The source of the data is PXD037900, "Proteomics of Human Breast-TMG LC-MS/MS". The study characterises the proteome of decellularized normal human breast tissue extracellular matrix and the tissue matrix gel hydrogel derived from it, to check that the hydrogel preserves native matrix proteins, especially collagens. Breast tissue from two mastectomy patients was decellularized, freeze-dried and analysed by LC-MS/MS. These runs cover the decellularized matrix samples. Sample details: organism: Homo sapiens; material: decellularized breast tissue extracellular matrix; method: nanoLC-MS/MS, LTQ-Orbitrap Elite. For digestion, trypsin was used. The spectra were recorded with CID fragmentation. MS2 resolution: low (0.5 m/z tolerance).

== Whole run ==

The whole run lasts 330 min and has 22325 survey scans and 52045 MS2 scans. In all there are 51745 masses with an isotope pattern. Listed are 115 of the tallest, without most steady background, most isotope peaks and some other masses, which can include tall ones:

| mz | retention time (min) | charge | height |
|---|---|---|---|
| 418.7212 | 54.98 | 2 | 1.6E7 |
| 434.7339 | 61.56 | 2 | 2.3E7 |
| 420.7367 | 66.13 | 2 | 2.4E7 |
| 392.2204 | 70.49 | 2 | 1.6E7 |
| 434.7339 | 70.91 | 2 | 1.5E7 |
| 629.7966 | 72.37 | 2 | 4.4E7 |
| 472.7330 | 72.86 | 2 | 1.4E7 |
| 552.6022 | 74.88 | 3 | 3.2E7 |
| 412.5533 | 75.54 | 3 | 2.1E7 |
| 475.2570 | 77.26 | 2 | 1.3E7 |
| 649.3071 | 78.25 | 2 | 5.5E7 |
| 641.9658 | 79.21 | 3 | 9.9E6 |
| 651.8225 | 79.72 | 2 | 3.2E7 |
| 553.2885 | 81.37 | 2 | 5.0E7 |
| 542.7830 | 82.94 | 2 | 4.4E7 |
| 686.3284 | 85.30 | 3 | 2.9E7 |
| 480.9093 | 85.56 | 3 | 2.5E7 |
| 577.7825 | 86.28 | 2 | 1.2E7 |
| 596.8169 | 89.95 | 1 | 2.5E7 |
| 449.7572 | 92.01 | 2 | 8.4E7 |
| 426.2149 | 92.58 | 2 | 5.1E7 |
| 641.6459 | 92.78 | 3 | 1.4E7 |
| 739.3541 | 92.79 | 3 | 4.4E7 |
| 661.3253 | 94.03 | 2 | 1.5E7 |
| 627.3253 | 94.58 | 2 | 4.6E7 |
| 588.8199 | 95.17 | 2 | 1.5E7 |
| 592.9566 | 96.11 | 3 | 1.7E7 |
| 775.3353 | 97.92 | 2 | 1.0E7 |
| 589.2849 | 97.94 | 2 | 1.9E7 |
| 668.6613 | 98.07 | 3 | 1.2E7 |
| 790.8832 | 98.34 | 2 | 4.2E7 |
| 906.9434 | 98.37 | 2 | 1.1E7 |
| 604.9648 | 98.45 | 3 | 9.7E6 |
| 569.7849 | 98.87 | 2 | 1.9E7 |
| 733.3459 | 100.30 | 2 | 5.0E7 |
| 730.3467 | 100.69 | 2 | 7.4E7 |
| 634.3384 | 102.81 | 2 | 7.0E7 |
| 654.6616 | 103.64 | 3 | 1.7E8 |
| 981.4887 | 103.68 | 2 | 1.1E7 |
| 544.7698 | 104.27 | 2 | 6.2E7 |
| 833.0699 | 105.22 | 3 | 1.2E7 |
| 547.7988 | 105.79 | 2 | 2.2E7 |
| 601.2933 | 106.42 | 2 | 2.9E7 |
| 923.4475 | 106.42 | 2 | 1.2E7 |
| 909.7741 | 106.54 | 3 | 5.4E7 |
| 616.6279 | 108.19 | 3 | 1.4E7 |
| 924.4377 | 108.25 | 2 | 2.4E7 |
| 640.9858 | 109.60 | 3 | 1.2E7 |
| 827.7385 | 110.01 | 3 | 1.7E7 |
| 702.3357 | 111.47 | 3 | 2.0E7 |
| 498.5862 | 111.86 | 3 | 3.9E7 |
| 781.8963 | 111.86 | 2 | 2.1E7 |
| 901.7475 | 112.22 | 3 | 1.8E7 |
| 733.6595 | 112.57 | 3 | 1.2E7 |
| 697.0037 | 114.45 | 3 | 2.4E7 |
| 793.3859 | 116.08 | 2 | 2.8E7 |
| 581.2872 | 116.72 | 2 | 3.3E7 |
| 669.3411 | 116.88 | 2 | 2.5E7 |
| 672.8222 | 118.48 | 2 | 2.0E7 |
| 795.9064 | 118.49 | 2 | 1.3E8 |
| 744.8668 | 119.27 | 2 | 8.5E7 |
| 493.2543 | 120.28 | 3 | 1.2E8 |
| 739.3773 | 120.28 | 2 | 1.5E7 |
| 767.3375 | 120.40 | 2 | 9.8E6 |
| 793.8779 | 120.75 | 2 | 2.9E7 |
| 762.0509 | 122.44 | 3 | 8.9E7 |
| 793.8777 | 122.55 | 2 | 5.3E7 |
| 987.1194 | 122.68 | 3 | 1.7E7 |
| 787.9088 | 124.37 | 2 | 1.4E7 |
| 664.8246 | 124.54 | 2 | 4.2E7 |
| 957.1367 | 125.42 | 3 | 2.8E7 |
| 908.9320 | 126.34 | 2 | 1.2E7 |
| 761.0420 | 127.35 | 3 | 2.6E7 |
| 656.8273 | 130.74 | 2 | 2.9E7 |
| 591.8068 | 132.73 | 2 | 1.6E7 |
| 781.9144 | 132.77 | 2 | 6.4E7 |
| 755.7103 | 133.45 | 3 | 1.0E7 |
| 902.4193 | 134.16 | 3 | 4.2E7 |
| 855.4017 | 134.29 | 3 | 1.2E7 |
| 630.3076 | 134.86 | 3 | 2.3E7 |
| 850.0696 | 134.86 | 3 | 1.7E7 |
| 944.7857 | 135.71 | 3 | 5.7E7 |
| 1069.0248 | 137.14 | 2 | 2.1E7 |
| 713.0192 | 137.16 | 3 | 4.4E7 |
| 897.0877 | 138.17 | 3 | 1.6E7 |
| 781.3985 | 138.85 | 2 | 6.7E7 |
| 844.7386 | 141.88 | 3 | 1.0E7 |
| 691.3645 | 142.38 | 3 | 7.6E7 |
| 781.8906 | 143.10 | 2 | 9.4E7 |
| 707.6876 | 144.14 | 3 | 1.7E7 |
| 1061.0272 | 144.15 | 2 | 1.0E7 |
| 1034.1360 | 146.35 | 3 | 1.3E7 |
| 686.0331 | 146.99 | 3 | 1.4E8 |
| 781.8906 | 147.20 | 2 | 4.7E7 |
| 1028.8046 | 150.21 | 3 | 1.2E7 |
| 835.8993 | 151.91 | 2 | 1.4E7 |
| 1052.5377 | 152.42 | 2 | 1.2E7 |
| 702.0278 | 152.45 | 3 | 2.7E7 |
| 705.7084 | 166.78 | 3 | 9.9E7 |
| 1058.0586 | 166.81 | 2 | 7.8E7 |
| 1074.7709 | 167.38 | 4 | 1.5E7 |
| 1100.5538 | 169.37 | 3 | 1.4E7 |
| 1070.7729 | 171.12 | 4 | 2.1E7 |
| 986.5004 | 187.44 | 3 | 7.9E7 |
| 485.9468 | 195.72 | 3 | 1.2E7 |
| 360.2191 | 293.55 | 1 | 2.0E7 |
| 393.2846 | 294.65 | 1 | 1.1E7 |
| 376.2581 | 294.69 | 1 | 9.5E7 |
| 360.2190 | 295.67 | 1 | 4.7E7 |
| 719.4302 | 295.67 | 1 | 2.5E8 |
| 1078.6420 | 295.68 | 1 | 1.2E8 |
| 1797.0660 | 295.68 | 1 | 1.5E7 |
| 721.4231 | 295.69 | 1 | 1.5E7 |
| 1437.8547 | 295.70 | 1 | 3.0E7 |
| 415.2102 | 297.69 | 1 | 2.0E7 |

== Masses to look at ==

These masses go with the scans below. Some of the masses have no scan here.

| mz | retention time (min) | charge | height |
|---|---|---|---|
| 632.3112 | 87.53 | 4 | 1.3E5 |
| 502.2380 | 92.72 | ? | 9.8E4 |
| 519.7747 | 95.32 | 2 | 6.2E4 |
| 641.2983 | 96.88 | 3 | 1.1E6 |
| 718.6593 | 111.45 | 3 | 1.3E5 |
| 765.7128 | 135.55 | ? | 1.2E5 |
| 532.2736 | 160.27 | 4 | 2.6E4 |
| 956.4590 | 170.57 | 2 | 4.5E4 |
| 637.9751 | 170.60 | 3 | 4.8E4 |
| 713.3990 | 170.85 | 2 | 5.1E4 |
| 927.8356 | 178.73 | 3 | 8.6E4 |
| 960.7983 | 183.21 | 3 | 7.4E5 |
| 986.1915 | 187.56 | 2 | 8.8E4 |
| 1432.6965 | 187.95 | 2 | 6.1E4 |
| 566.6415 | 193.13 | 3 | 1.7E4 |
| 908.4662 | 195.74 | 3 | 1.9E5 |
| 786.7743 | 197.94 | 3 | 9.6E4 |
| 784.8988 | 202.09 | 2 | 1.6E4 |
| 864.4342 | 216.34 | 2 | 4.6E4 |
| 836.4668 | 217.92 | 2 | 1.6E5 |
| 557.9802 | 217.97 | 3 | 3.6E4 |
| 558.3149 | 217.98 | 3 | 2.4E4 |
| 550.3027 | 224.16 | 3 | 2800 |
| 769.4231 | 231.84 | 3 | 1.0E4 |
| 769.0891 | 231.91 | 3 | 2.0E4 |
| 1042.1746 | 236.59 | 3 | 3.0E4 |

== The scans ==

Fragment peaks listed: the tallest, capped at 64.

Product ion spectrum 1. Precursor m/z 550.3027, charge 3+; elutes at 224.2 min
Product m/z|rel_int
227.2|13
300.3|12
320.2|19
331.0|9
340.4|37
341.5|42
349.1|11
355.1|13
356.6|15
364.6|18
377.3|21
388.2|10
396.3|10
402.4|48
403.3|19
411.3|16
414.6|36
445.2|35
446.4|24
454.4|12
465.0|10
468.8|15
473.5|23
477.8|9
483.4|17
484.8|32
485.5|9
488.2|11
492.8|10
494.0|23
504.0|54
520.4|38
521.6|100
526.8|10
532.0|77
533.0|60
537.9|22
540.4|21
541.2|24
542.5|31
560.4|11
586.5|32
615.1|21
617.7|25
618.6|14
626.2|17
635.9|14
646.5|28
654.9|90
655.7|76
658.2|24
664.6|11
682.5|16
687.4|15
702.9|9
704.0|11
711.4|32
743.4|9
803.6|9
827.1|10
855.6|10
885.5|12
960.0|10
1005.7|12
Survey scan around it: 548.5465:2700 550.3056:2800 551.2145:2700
Fragment matches: 402.4 = y3 +VQR, 473.5 = y4 +A, 560.4 = y5 +S, 411.3 = y8 2+ +GFG, 484.8 = y9 2+ +F, 654.9 = y12 2+ +PGW, 711.4 = y13 2+ +L, 227.2 = b2 +LL, 340.4 = b3 +L, 414.6 = b7 2+, 615.1 = b12-H2O 2+
Peptide call: LLLPGWFGFGSAVQR at M+1 (confidence 99%)

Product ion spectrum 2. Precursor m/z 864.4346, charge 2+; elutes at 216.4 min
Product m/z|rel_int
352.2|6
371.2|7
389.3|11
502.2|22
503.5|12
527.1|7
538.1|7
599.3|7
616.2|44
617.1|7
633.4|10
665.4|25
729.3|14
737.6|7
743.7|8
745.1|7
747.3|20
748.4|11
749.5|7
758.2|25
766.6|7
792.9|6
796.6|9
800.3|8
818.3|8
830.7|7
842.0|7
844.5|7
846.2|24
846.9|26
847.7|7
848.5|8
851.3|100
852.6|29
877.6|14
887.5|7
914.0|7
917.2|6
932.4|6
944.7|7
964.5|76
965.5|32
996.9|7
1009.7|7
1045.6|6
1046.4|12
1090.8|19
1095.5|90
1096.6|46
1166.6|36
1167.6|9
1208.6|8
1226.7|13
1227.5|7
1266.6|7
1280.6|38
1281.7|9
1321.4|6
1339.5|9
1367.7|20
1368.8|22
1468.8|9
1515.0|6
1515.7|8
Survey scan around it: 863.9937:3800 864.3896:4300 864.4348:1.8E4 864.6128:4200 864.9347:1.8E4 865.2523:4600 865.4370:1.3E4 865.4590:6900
Fragment matches: 389.3 = y3 +ELK, 502.2 = y4 +I, 665.4 = y5 +Y, 851.3 = y7 +DA, 964.5 = y8 +L, 1095.5 = y9 +M, 1166.6 = y10 +A, 1280.6 = y11 +N, 1367.7 = y12 +S, 758.2 = y13 2+ +F, 633.4 = b7, 1226.7 = b12, 1339.5 = b13 +I, 1468.8 = b14 +E, 371.2 = y3-H2O, 616.2 = b7-NH3, 747.3 = b8-NH3, 1045.6 = b11-H2O, 1046.4 = b11-NH3, 1208.6 = b12-H2O, 617.1 = b7-NH3 isotope, 748.4 = b8-NH3 isotope, 965.5 = y8 isotope, 1096.6 = y9 isotope, 1167.6 = y10 isotope, 1227.5 = b12 isotope, 1281.7 = y11 isotope
Peptide call: GGVFSNAMLDAYIELK (confidence 99%)

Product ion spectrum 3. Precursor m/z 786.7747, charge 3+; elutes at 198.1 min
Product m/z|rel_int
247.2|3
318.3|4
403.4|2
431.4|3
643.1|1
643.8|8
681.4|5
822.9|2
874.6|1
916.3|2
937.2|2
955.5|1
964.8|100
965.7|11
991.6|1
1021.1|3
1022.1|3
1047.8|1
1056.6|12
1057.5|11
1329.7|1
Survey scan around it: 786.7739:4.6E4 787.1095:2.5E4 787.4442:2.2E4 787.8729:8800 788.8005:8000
Fragment matches: 991.6 = y9, 964.8 = y19 2+, 643.8 = y19 3+, 1021.1 = y20 2+ +L, 681.4 = y20 3+, 1056.6 = y21 2+ +A, 247.2 = b2 +FV, 318.3 = b3 +A, 431.4 = b4 +L
Peptide call: FVALPGEAGELGILPGHTPLITR (confidence 90%)

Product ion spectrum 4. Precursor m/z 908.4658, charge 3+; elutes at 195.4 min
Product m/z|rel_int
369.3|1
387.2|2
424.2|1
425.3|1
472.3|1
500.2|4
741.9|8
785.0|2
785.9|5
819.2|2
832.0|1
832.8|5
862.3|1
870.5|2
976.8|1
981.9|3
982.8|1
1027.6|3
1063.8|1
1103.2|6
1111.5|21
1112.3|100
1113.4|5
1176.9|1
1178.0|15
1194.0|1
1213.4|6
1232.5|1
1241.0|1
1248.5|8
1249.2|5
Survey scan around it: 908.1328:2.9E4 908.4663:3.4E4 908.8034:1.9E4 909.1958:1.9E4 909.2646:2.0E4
Fragment matches: 1027.6 = y19 2+, 1111.5 = y21 2+ +PA, 1248.5 = y24 2+ +AAM, 500.2 = b5
Peptide call: ILAAMPATNYNGVIGNIAFDDKGDLK at M+2 (confidence 40%); else ILAAMPATNYN(+0.98)GVIGNIAFDDKGDLK at M+1 (confidence 15%)

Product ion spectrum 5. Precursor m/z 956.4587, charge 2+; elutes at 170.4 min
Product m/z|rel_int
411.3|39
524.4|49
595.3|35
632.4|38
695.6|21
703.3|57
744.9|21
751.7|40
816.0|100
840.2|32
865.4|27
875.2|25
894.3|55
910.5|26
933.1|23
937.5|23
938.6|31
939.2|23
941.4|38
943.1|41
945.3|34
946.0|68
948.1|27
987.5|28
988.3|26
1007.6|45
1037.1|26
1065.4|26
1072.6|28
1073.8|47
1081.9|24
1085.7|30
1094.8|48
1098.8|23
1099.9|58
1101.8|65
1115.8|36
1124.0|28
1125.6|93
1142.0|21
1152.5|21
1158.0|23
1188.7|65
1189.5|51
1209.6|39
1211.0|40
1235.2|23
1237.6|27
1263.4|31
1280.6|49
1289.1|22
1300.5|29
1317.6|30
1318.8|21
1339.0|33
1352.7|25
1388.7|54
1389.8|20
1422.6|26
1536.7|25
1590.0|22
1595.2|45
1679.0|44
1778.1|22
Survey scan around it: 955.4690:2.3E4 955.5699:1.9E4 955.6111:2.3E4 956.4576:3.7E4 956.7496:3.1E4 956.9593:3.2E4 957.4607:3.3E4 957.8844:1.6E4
Fragment matches: 632.4 = y7, 703.3 = y8 +A, 987.5 = y10 +FH, 1101.8 = y11 +N, 1188.7 = y12 +S, 1317.6 = y13 +E, 1388.7 = y14 +A, 751.7 = y15 2+ +L, 816.0 = y16 2+ +E, 865.4 = y17 2+ +V, 411.3 = b4, 524.4 = b5 +L, 595.3 = b6 +A, 1072.6 = b10, 1209.6 = b11 +H, 1280.6 = b12 +A, 1422.6 = b14 +AA, 1536.7 = b15 +N, 840.2 = b17 2+ +AA, 1318.8 = y13 isotope, 1389.8 = y14 isotope
Peptide call: (-17.03)-QAVELAESNFHAAANAASK (confidence 99%)

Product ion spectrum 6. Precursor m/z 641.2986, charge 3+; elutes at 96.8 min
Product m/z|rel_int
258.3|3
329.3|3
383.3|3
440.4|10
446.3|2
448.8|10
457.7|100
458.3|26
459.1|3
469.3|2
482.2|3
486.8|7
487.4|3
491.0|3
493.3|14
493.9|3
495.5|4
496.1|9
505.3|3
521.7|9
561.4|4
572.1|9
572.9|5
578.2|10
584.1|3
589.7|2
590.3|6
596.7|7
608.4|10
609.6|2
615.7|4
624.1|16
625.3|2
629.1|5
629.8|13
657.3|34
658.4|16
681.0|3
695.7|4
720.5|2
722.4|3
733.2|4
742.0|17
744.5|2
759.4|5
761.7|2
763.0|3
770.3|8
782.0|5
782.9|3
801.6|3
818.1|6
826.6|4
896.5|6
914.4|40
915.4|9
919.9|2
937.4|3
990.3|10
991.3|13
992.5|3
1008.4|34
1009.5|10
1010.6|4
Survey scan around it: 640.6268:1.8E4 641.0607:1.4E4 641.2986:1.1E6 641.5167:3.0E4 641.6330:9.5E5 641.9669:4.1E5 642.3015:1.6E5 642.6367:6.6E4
Fragment matches: 487.4 = y5, 657.3 = y7 +P(+15.99)G, 744.5 = y8 +S, 914.4 = y10 +P(+15.99)G, 457.7 = y10 2+, 493.3 = y11 2+ +A, 521.7 = y12 2+ +G, 572.1 = y13 2+ +T, 742.0 = y17 2+, 770.3 = y18 2+ +G, 383.3 = b4, 937.4 = b11, 1008.4 = b12 +A, 896.5 = y10-H2O, 990.3 = b12-H2O, 991.3 = b12-NH3, 658.4 = y7 isotope, 915.4 = y10 isotope, 992.5 = b12-NH3 isotope, 1009.5 = b12 isotope
Peptide call: DGPP(+15.99)GPAGNTGAP(+15.99)GSP(+15.99)GVSGPK (confidence 70%)

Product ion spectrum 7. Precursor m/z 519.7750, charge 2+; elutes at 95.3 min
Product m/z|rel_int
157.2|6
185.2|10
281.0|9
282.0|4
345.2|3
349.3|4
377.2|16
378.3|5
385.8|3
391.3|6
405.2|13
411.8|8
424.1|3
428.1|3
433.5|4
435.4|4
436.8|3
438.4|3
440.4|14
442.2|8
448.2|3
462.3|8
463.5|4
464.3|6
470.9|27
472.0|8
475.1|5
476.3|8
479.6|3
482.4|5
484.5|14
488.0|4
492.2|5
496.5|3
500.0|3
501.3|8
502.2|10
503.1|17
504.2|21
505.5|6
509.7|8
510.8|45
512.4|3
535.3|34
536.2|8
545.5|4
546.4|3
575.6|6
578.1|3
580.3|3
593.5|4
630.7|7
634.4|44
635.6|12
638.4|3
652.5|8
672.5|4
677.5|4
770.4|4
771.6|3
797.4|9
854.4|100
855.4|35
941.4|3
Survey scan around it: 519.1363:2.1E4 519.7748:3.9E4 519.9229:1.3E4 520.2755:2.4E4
Fragment matches: 349.3 = y3 +TTK, 464.3 = y4 +D, 535.3 = y5 +A, 634.4 = y6 +V, 797.4 = y7 +Y, 854.4 = y8 +G, 484.5 = y9 2+ +L, 185.2 = b2 +AL, 405.2 = b4 +GY, 504.2 = b5 +V, 157.2 = a2, 377.2 = a4, 510.8 = p-H2O 2+, 536.2 = y5 isotope, 635.6 = y6 isotope, 855.4 = y8 isotope
Peptide call: ALGYVADTTK (confidence 99%)

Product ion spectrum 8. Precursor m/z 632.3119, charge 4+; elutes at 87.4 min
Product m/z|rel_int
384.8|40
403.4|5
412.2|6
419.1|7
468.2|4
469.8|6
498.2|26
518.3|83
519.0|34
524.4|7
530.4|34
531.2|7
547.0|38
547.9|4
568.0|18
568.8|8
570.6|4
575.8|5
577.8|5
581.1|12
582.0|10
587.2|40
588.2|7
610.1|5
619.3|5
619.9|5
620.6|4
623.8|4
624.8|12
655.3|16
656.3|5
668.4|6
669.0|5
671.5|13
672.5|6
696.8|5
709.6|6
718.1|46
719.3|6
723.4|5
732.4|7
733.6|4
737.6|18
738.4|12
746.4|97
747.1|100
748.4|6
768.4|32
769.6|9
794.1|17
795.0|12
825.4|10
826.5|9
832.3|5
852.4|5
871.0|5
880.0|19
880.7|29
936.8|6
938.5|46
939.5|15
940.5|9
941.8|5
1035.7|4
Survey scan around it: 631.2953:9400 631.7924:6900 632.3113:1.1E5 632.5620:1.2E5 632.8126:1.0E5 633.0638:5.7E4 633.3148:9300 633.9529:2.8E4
Fragment matches: none made
Peptide call: unidentified

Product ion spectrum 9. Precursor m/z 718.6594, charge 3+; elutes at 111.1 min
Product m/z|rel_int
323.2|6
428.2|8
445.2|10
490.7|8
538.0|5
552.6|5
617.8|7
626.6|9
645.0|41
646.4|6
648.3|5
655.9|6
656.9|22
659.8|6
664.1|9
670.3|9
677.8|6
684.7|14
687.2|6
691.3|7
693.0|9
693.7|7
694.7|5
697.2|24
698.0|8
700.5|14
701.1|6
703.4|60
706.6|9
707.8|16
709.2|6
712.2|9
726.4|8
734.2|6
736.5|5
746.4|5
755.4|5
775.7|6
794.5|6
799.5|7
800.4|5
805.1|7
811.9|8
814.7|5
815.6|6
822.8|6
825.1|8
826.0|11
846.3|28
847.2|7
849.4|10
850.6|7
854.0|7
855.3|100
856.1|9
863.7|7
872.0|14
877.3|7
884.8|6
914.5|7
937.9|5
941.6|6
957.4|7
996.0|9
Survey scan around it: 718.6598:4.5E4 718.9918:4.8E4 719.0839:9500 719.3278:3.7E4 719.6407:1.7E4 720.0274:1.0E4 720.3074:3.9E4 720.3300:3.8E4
Fragment matches: 645.0 = y7, 849.4 = y9 +GF, 855.3 = y19 2+, 445.2 = b5, 712.2 = b8 +P(+15.99)GP, 825.1 = b9 +P(+15.99), 811.9 = b18 2+, 428.2 = b5-NH3
Peptide call: GSDGQP(+15.99)GPP(+15.99)GPPGTAGFP(+15.99)GSP(+15.99)GAK (confidence 20%); else GSDGQP(+15.99)GPPGPP(+15.99)GTAGFP(+15.99)GSP(+15.99)GAK (confidence 10%)

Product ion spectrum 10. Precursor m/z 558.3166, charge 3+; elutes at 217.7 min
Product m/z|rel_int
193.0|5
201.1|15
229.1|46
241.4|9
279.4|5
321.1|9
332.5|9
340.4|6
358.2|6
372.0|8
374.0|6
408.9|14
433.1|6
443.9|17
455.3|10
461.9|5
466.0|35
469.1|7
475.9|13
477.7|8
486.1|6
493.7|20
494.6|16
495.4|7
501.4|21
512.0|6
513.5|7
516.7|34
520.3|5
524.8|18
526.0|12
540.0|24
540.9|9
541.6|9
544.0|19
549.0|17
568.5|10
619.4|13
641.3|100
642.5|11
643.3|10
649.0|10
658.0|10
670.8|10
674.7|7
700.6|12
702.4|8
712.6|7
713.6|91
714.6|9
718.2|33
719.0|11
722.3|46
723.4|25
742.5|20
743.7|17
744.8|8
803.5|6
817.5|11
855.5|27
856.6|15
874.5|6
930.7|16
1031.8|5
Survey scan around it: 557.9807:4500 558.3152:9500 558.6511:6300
Fragment matches: 641.3 = y6, 321.1 = y6 2+, 742.5 = y7 +T, 372.0 = y7 2+, 855.5 = y8 +L, 477.7 = y9 2+ +V, 658.0 = y12 2+ +FNV, 722.3 = y13 2+ +E, 229.1 = b2 +DI, 358.2 = b3 +E, 619.4 = b5 +FN, 718.2 = b6 +V, 817.5 = b7 +V, 930.7 = b8 +L, 466.0 = b8 2+, 516.7 = b9 2+ +T, 670.8 = b12 2+ +PLV, 713.6 = y13-H2O 2+, 201.1 = a2, 719.0 = b6 isotope, 856.6 = y8 isotope
Peptide call: DIEFNVVLTPLVQGK at M+1 (confidence 99%)

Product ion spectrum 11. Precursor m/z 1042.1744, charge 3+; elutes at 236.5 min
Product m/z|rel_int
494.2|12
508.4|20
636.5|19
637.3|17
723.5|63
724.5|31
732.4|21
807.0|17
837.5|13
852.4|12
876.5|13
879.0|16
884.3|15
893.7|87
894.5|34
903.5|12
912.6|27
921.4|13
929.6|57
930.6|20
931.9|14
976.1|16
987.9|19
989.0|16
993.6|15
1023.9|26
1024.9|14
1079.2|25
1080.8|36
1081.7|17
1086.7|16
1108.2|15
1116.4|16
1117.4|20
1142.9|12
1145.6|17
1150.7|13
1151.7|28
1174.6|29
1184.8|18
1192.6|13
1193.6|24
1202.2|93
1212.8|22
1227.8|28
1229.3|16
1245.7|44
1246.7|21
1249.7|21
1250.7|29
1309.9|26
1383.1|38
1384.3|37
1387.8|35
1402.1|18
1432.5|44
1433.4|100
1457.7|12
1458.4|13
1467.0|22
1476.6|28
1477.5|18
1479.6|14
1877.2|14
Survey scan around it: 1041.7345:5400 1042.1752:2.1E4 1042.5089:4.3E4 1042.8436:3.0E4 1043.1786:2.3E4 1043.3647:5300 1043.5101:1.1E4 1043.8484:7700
Fragment matches: 508.4 = y4, 636.5 = y5 +Q, 723.5 = y6 +S, 893.7 = y8 +GI, 1150.7 = y11 +ADA, 1249.7 = y12 +V, 903.5 = b10, 1476.6 = b17, 852.4 = b19 2+ +NL, 987.9 = b22 2+ +TAV, 1023.9 = b23 2+ +A, 1080.8 = b24 2+ +D, 1116.4 = b25 2+ +A, 1383.1 = b30 2+, 1432.5 = b31 2+ +V, 876.5 = y8-NH3, 929.6 = b21-H2O 2+, 1467.0 = b32-H2O 2+, 724.5 = y6 isotope, 1477.5 = b17 isotope
Peptide call: GTAFDPAAATGGSAATENLTAVADAGISQFVSR (confidence 90%)

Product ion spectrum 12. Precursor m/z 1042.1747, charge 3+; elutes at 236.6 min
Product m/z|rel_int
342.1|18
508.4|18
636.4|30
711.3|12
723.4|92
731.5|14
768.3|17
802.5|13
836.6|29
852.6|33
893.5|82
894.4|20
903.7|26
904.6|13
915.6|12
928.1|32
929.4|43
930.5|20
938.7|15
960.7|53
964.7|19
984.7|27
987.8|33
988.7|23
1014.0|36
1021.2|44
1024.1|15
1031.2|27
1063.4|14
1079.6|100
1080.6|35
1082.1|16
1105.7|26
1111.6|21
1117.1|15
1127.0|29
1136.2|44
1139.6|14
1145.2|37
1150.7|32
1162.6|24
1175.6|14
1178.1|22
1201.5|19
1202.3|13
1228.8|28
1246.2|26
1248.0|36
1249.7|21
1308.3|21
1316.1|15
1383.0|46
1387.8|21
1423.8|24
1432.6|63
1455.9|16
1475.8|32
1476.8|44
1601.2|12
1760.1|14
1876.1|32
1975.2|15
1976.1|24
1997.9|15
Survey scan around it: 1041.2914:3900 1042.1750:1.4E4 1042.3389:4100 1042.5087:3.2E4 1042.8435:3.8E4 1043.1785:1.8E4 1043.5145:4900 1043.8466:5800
The same precursor as scan 11 and at about the same time. The peaks in common include that scan's b30 2+, b31 2+, y4, y5, y6, y8, y11 and y12.
Fragment matches: 508.4 = y4, 636.4 = y5 +Q, 723.4 = y6 +S, 836.6 = y7 +I, 893.5 = y8 +G, 964.7 = y9 +A, 1079.6 = y10 +D, 1150.7 = y11 +A, 1249.7 = y12 +V, 768.3 = y15 2+ +LTA, 1111.6 = y23 2+, 731.5 = b8, 802.5 = b9 +A, 960.7 = b11 +TG, 1175.6 = b14 +GSA, 1476.8 = b17 +ATE, 852.6 = b19 2+ +NL, 1876.1 = b21 +TA, 938.7 = b21 2+, 1975.2 = b22 +V, 987.8 = b22 2+, 1145.2 = b26 2+, 1201.5 = b27 2+ +I, 1383.0 = b30 2+ +SQF, 1432.6 = b31 2+ +V, 1475.8 = b32 2+ +S, 1308.3 = y28-H2O 2+, 929.4 = b21-H2O 2+, 1136.2 = b26-H2O 2+, 894.4 = y8 isotope, 1080.6 = y10 isotope
Peptide call: GTAFDPAAATGGSAATENLTAVADAGISQFVSR (confidence 99%)

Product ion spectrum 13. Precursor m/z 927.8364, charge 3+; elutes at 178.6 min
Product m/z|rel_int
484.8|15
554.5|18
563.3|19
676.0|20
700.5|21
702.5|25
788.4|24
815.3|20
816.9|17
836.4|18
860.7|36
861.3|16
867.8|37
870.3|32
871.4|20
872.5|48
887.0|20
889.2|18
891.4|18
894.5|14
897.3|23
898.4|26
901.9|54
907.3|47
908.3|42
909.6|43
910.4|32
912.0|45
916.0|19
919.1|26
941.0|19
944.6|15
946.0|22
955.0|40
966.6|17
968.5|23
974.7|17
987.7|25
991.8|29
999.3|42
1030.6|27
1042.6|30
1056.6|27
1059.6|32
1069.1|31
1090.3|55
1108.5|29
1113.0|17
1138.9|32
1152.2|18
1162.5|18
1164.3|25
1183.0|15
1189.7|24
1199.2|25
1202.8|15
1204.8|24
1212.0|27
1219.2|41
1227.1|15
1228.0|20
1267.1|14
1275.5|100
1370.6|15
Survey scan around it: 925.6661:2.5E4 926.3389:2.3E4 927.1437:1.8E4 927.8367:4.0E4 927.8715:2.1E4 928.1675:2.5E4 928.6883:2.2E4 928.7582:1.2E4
Fragment matches: 702.5 = y8, 815.3 = y9 +I, 872.5 = y10 +G, 1042.6 = y12 +IG, 870.3 = b18 2+, 955.0 = b20 2+ +IG, 1183.0 = b26 2+, 1275.5 = b28 2+ +AI, 946.0 = b20-H2O 2+, 974.7 = b21-H2O 2+, 1059.6 = b23-H2O 2+
Peptide call: NVVIDREQTGVGTIAGGAIGGIGSAAAIGR at M+1 (confidence 70%)

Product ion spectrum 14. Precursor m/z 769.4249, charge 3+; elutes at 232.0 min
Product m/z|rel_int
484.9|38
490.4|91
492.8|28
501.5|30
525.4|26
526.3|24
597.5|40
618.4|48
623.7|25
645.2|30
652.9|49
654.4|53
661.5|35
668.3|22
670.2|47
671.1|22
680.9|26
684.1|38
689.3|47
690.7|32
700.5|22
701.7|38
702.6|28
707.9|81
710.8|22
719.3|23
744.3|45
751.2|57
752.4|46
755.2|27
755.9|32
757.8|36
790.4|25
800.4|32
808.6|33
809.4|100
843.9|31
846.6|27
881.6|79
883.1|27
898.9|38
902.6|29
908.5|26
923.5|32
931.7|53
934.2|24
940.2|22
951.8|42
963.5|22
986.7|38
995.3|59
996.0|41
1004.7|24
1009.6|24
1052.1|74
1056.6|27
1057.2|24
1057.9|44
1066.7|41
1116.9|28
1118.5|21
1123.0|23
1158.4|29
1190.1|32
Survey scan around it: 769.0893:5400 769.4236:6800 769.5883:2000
Fragment matches: 490.4 = y4, 618.4 = y5 +Q, 689.3 = y6 +A, 1118.5 = y10, 940.2 = y17 2+, 525.4 = b5, 986.7 = b9, 808.6 = b15 2+, 843.9 = b16 2+ +A, 908.5 = b17 2+ +Q, 1056.6 = b20-H2O 2+
Peptide call: AIIQVANYLEATSQLAQTTLR at M+2 (confidence 95%)

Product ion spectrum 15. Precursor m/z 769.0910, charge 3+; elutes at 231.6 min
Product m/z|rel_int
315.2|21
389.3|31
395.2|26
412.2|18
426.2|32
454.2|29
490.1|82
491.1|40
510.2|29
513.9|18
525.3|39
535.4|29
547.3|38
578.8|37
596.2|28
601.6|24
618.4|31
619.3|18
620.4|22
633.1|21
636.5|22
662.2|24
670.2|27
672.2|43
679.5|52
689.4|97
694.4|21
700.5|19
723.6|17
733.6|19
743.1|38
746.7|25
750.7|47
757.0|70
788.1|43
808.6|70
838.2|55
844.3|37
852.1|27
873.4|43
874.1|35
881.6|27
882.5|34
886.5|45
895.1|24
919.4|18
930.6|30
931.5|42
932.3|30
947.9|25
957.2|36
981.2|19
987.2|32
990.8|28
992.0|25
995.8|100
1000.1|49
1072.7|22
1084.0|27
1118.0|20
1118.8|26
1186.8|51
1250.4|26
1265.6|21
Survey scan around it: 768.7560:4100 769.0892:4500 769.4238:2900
Fragment matches: 389.3 = y3 +TLR, 618.4 = y5 +QT, 689.4 = y6 +A, 930.6 = y8 +QL, 426.2 = b4, 525.3 = b5 +V, 873.4 = b8 +ANY, 808.6 = b15 2+, 844.3 = b16 2+ +A, 881.6 = y16-H2O 2+, 1000.1 = b19-H2O 2+
Peptide call: AIIQVANYLEATSQLAQTTLR at M+1 (confidence 99%)

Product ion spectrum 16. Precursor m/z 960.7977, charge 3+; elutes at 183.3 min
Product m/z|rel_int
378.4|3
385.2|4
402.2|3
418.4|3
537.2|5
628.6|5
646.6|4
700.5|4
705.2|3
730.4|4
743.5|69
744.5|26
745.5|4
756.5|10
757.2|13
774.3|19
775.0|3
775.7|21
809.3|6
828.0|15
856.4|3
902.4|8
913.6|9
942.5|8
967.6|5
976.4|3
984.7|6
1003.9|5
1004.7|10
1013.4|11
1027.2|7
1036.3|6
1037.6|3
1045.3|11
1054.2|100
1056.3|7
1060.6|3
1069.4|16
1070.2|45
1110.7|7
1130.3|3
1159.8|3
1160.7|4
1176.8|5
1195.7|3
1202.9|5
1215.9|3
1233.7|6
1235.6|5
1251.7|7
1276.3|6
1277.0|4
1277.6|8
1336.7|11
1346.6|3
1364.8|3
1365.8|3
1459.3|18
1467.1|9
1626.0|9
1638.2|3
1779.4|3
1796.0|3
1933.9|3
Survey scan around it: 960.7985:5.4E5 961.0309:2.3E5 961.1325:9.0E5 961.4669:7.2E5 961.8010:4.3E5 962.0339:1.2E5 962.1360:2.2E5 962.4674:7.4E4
Fragment matches: 743.5 = y7, 856.4 = y8 +I, 913.6 = y9 +G, 1054.2 = y22 2+, 774.3 = b8, 1013.4 = b22 2+, 1069.4 = b23 2+ +I, 967.6 = y10-NH3, 1045.3 = y22-H2O 2+, 756.5 = b8-H2O, 1060.6 = b23-H2O 2+, 744.5 = y7 isotope
Peptide call: GFTGLQGLP(+15.99)GPP(+15.99)GP(+15.99)NGEQGSAGIP(+15.99)GPFGPR (confidence 15%); else GFTGLQGLP(+15.99)GP(+15.99)P(+15.99)GPNGEQGSAGIP(+15.99)GPFGPR (confidence 15%)

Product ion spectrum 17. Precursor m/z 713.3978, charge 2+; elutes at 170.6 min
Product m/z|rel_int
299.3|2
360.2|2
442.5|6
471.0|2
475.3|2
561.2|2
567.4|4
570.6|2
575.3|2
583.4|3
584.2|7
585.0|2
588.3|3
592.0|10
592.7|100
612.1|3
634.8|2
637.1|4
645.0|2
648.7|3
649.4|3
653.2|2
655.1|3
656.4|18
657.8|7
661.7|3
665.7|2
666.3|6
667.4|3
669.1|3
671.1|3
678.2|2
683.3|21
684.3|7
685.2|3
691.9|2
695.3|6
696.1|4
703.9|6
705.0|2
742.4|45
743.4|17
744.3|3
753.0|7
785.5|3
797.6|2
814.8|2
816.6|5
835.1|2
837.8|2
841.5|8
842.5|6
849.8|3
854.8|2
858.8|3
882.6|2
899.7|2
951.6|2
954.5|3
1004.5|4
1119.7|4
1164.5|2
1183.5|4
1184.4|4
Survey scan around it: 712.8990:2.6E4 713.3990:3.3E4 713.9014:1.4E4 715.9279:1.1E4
Fragment matches: 475.3 = y4, 588.3 = y5 +L, 742.4 = y7 +PG, 841.5 = y8 +V, 592.7 = y11 2+ +PNM, 584.2 = b6, 683.3 = b7 +V, 1164.5 = b12, 954.5 = y9-H2O, 666.3 = b7-NH3, 585.0 = b6 isotope, 667.4 = b7-NH3 isotope, 684.3 = b7 isotope, 743.4 = y7 isotope
Peptide call: AGLPNMVPGLTINK at M+1 (confidence 98%)

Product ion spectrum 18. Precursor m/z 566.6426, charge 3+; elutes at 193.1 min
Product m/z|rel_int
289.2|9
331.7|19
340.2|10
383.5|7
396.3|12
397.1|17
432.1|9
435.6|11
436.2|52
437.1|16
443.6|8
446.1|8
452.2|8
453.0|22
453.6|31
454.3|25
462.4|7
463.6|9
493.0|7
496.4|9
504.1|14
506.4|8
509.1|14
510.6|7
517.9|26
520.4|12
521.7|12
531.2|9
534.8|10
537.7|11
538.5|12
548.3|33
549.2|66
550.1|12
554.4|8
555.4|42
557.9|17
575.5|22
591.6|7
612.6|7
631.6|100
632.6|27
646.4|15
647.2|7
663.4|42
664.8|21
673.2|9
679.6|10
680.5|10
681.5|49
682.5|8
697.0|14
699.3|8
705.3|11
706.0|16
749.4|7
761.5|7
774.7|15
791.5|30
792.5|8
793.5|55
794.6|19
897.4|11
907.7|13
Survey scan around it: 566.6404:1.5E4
Fragment matches: 289.2 = y2 +NR, 436.2 = y3 +F, 549.2 = y4 +L, 663.4 = y5 +N, 791.5 = y6 +Q, 396.3 = y6 2+, 453.0 = y7 2+ +L, 679.6 = b6, 340.2 = b6 2+, 793.5 = b7 +N, 397.1 = b7 2+, 453.6 = b8 2+ +L, 517.9 = b9 2+ +Q, 631.6 = b11 2+ +NL, 646.4 = y5-NH3, 548.3 = b5-H2O, 437.1 = y3 isotope, 550.1 = y4 isotope, 792.5 = y6 isotope, 794.6 = b7 isotope
Peptide call: HLDVTLNLQNLFNR at M+1 (confidence 98%)

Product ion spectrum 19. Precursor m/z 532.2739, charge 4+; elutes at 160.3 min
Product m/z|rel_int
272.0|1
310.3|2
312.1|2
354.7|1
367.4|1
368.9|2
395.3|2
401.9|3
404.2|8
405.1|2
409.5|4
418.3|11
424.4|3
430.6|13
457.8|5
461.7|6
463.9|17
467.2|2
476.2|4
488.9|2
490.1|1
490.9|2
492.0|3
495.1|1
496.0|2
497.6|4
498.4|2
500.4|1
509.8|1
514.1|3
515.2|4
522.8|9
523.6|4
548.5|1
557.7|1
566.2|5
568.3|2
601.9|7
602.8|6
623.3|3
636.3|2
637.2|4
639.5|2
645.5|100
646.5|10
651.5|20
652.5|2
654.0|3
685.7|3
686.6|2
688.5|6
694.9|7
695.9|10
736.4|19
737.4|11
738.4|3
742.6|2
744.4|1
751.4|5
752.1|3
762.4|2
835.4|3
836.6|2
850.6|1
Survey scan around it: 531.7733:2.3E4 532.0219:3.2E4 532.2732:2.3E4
Fragment matches: 476.2 = y5, 623.3 = y6 +F, 566.2 = y10 2+, 601.9 = y11 2+ +A, 645.5 = y12 2+ +S, 430.6 = y12 3+, 651.5 = y18 3+, 835.4 = b8, 418.3 = b8 2+, 461.7 = b9 2+ +S, 751.4 = b14 2+, 463.9 = y13 3+ or b13 3+, 736.4 = y7 or b7, 836.6 = b8 isotope
Peptide call: ATIHVDVVSAEHEIFSGNAK at M+2 (confidence 99%)

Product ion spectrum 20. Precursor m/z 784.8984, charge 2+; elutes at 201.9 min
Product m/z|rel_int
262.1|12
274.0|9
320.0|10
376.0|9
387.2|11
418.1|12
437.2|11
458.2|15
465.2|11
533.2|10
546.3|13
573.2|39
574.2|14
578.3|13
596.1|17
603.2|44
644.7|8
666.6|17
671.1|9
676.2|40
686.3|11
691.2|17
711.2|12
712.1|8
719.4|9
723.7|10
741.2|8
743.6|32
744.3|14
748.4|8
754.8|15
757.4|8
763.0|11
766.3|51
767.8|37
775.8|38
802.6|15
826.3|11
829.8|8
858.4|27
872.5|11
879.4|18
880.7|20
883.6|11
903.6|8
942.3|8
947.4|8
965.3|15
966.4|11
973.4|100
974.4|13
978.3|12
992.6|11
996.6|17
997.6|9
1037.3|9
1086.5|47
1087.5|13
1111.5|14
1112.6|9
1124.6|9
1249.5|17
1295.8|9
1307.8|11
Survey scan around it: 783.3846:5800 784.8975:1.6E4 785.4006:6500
Fragment matches: 274.0 = y2 +VR, 387.2 = y3 +L, 458.2 = y4 +A, 573.2 = y5 +D, 686.3 = y6 +I, 858.4 = y8 +DG, 973.4 = y9 +D, 1086.5 = y10 +I, 1249.5 = y11 +Y, 676.2 = y12 2+ +T, 320.0 = b3 +AFT, 596.1 = b5 +YI, 711.2 = b6 +D, 826.3 = b7 +D, 1111.5 = b10 +GID, 578.3 = b5-H2O, 978.3 = b9-H2O, 775.8 = p-H2O 2+, 574.2 = y5 isotope, 974.4 = y9 isotope, 1087.5 = y10 isotope, 1112.6 = b10 isotope
Peptide call: AFTYIDDGIDALVR (confidence 99%)

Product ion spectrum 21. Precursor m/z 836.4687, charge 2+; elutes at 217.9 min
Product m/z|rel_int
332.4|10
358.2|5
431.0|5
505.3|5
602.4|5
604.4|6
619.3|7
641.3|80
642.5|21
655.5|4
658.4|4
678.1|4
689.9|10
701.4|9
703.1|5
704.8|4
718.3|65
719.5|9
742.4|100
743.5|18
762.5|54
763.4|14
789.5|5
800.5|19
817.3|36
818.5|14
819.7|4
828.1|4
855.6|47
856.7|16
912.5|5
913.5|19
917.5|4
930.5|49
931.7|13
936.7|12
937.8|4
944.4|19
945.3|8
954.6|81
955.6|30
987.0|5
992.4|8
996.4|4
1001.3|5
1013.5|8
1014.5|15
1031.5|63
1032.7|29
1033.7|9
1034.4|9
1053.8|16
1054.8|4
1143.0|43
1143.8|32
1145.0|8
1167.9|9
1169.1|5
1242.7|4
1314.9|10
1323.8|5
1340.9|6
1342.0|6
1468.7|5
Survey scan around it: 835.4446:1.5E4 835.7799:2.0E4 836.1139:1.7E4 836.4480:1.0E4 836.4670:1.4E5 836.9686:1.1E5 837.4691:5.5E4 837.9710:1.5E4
Fragment matches: 641.3 = y6, 742.4 = y7 +T, 855.6 = y8 +L, 954.6 = y9 +V, 1053.8 = y10 +V, 1314.9 = y12 +FN, 358.2 = b3 +DIE, 505.3 = b4 +F, 619.3 = b5 +N, 718.3 = b6 +V, 817.3 = b7 +V, 930.5 = b8 +L, 1031.5 = b9 +T, 1340.9 = b12 +PLV, 1468.7 = b13 +Q, 701.4 = b6-NH3, 912.5 = b8-H2O, 913.5 = b8-NH3, 1013.5 = b9-H2O, 1014.5 = b9-NH3, 1323.8 = b12-NH3, 642.5 = y6 isotope, 719.5 = b6 isotope, 743.5 = y7 isotope, 856.7 = y8 isotope, 955.6 = y9 isotope, 1032.7 = b9 isotope, 1054.8 = y10 isotope
Peptide call: DIEFNVVLTPLVQGK (confidence 99%)

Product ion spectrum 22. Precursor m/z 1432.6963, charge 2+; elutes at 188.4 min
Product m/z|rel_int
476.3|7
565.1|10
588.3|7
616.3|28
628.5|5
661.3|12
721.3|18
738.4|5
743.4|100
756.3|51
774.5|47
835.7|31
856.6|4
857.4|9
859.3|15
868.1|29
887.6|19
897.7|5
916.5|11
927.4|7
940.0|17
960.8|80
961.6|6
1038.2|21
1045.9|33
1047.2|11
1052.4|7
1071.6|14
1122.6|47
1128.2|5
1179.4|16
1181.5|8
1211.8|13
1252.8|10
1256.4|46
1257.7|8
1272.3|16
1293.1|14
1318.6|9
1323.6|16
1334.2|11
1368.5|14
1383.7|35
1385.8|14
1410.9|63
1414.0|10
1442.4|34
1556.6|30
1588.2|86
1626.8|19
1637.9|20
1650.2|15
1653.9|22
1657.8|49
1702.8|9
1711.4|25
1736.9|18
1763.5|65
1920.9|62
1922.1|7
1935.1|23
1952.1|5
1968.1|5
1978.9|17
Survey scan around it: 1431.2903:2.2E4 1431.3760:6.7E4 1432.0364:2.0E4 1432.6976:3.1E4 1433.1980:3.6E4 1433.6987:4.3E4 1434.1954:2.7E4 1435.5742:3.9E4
Fragment matches: 743.4 = y7, 856.6 = y8 +I, 1071.6 = y11 +SAG, 1256.4 = y13 +QG, 1385.8 = y14 +E, 1556.6 = y16 +NG, 1653.9 = y17 +P, 1920.9 = y20 +PP(+15.99)G, 960.8 = y20 2+, 1045.9 = y22 2+ +P(+15.99)G, 661.3 = b7, 774.5 = b8 +L, 887.6 = b9 +P(+15.99), 1211.8 = b13, 1736.9 = b18, 1952.1 = b21 +GSA, 756.3 = b8-H2O, 927.4 = b10-NH3, 859.3 = a9, 916.5 = a10, 1922.1 = y20 isotope
Peptide call: GFTGLQGLP(+15.99)GPP(+15.99)GPNGEQGSAGIP(+15.99)GPFGPR (confidence 60%); else GFTGLQGLP(+15.99)GPP(+15.99)GPNGEQGSAGIPGPFGP(+15.99)R (confidence 5%)

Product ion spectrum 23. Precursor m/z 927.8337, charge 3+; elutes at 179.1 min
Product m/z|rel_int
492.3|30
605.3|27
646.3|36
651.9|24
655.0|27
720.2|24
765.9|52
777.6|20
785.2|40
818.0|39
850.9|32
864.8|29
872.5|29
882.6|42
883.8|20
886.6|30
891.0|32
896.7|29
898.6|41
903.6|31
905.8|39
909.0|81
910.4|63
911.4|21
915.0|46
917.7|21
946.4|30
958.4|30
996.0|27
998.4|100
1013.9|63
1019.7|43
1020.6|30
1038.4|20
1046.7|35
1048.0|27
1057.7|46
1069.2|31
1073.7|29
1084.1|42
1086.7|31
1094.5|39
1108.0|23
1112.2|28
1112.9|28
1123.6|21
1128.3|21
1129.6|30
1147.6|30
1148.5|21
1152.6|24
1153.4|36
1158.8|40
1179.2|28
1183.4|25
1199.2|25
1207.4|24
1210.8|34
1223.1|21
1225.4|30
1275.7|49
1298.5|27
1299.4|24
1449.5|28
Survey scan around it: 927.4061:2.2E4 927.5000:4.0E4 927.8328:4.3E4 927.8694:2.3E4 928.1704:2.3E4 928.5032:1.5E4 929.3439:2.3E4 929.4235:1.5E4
Fragment matches: none made
Peptide call: no peptide assigned

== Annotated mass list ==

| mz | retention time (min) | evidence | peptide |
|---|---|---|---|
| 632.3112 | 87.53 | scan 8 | not assigned |
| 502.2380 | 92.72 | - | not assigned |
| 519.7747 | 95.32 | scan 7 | ALGYVADTTK |
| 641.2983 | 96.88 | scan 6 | DGPP(+15.99)GPAGNTGAP(+15.99)GSP(+15.99)GVSGPK (uncertain) |
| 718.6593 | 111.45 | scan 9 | GSDGQP(+15.99)GPP(+15.99)GPPGTAGFP(+15.99)GSP(+15.99)GAK (only a guess) |
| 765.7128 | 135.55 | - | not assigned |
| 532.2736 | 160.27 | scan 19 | ATIHVDVVSAEHEIFSGNAK at M+2 |
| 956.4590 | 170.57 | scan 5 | (-17.03)-QAVELAESNFHAAANAASK |
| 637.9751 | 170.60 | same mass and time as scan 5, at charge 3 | (-17.03)-QAVELAESNFHAAANAASK |
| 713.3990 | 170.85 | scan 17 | AGLPNMVPGLTINK at M+1 |
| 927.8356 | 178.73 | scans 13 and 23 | NVVIDREQTGVGTIAGGAIGGIGSAAAIGR at M+1 (uncertain) |
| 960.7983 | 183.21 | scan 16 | GFTGLQGLP(+15.99)GPP(+15.99)GP(+15.99)NGEQGSAGIP(+15.99)GPFGPR (only a guess) |
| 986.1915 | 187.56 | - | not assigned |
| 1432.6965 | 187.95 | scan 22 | GFTGLQGLP(+15.99)GPP(+15.99)GPNGEQGSAGIP(+15.99)GPFGPR (uncertain) |
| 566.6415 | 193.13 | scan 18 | HLDVTLNLQNLFNR at M+1 |
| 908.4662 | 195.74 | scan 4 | ILAAMPATNYNGVIGNIAFDDKGDLK at M+2 (only a guess) |
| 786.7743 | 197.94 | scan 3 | FVALPGEAGELGILPGHTPLITR |
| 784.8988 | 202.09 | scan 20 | AFTYIDDGIDALVR |
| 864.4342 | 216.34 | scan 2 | GGVFSNAMLDAYIELK |
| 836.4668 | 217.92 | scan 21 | DIEFNVVLTPLVQGK |
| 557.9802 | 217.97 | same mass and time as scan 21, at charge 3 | DIEFNVVLTPLVQGK |
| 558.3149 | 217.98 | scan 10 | DIEFNVVLTPLVQGK at M+1 |
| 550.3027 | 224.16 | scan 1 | LLLPGWFGFGSAVQR at M+1 |
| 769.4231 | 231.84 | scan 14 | AIIQVANYLEATSQLAQTTLR at M+2 |
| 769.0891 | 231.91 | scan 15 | AIIQVANYLEATSQLAQTTLR at M+1 |
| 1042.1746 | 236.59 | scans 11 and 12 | GTAFDPAAATGGSAATENLTAVADAGISQFVSR |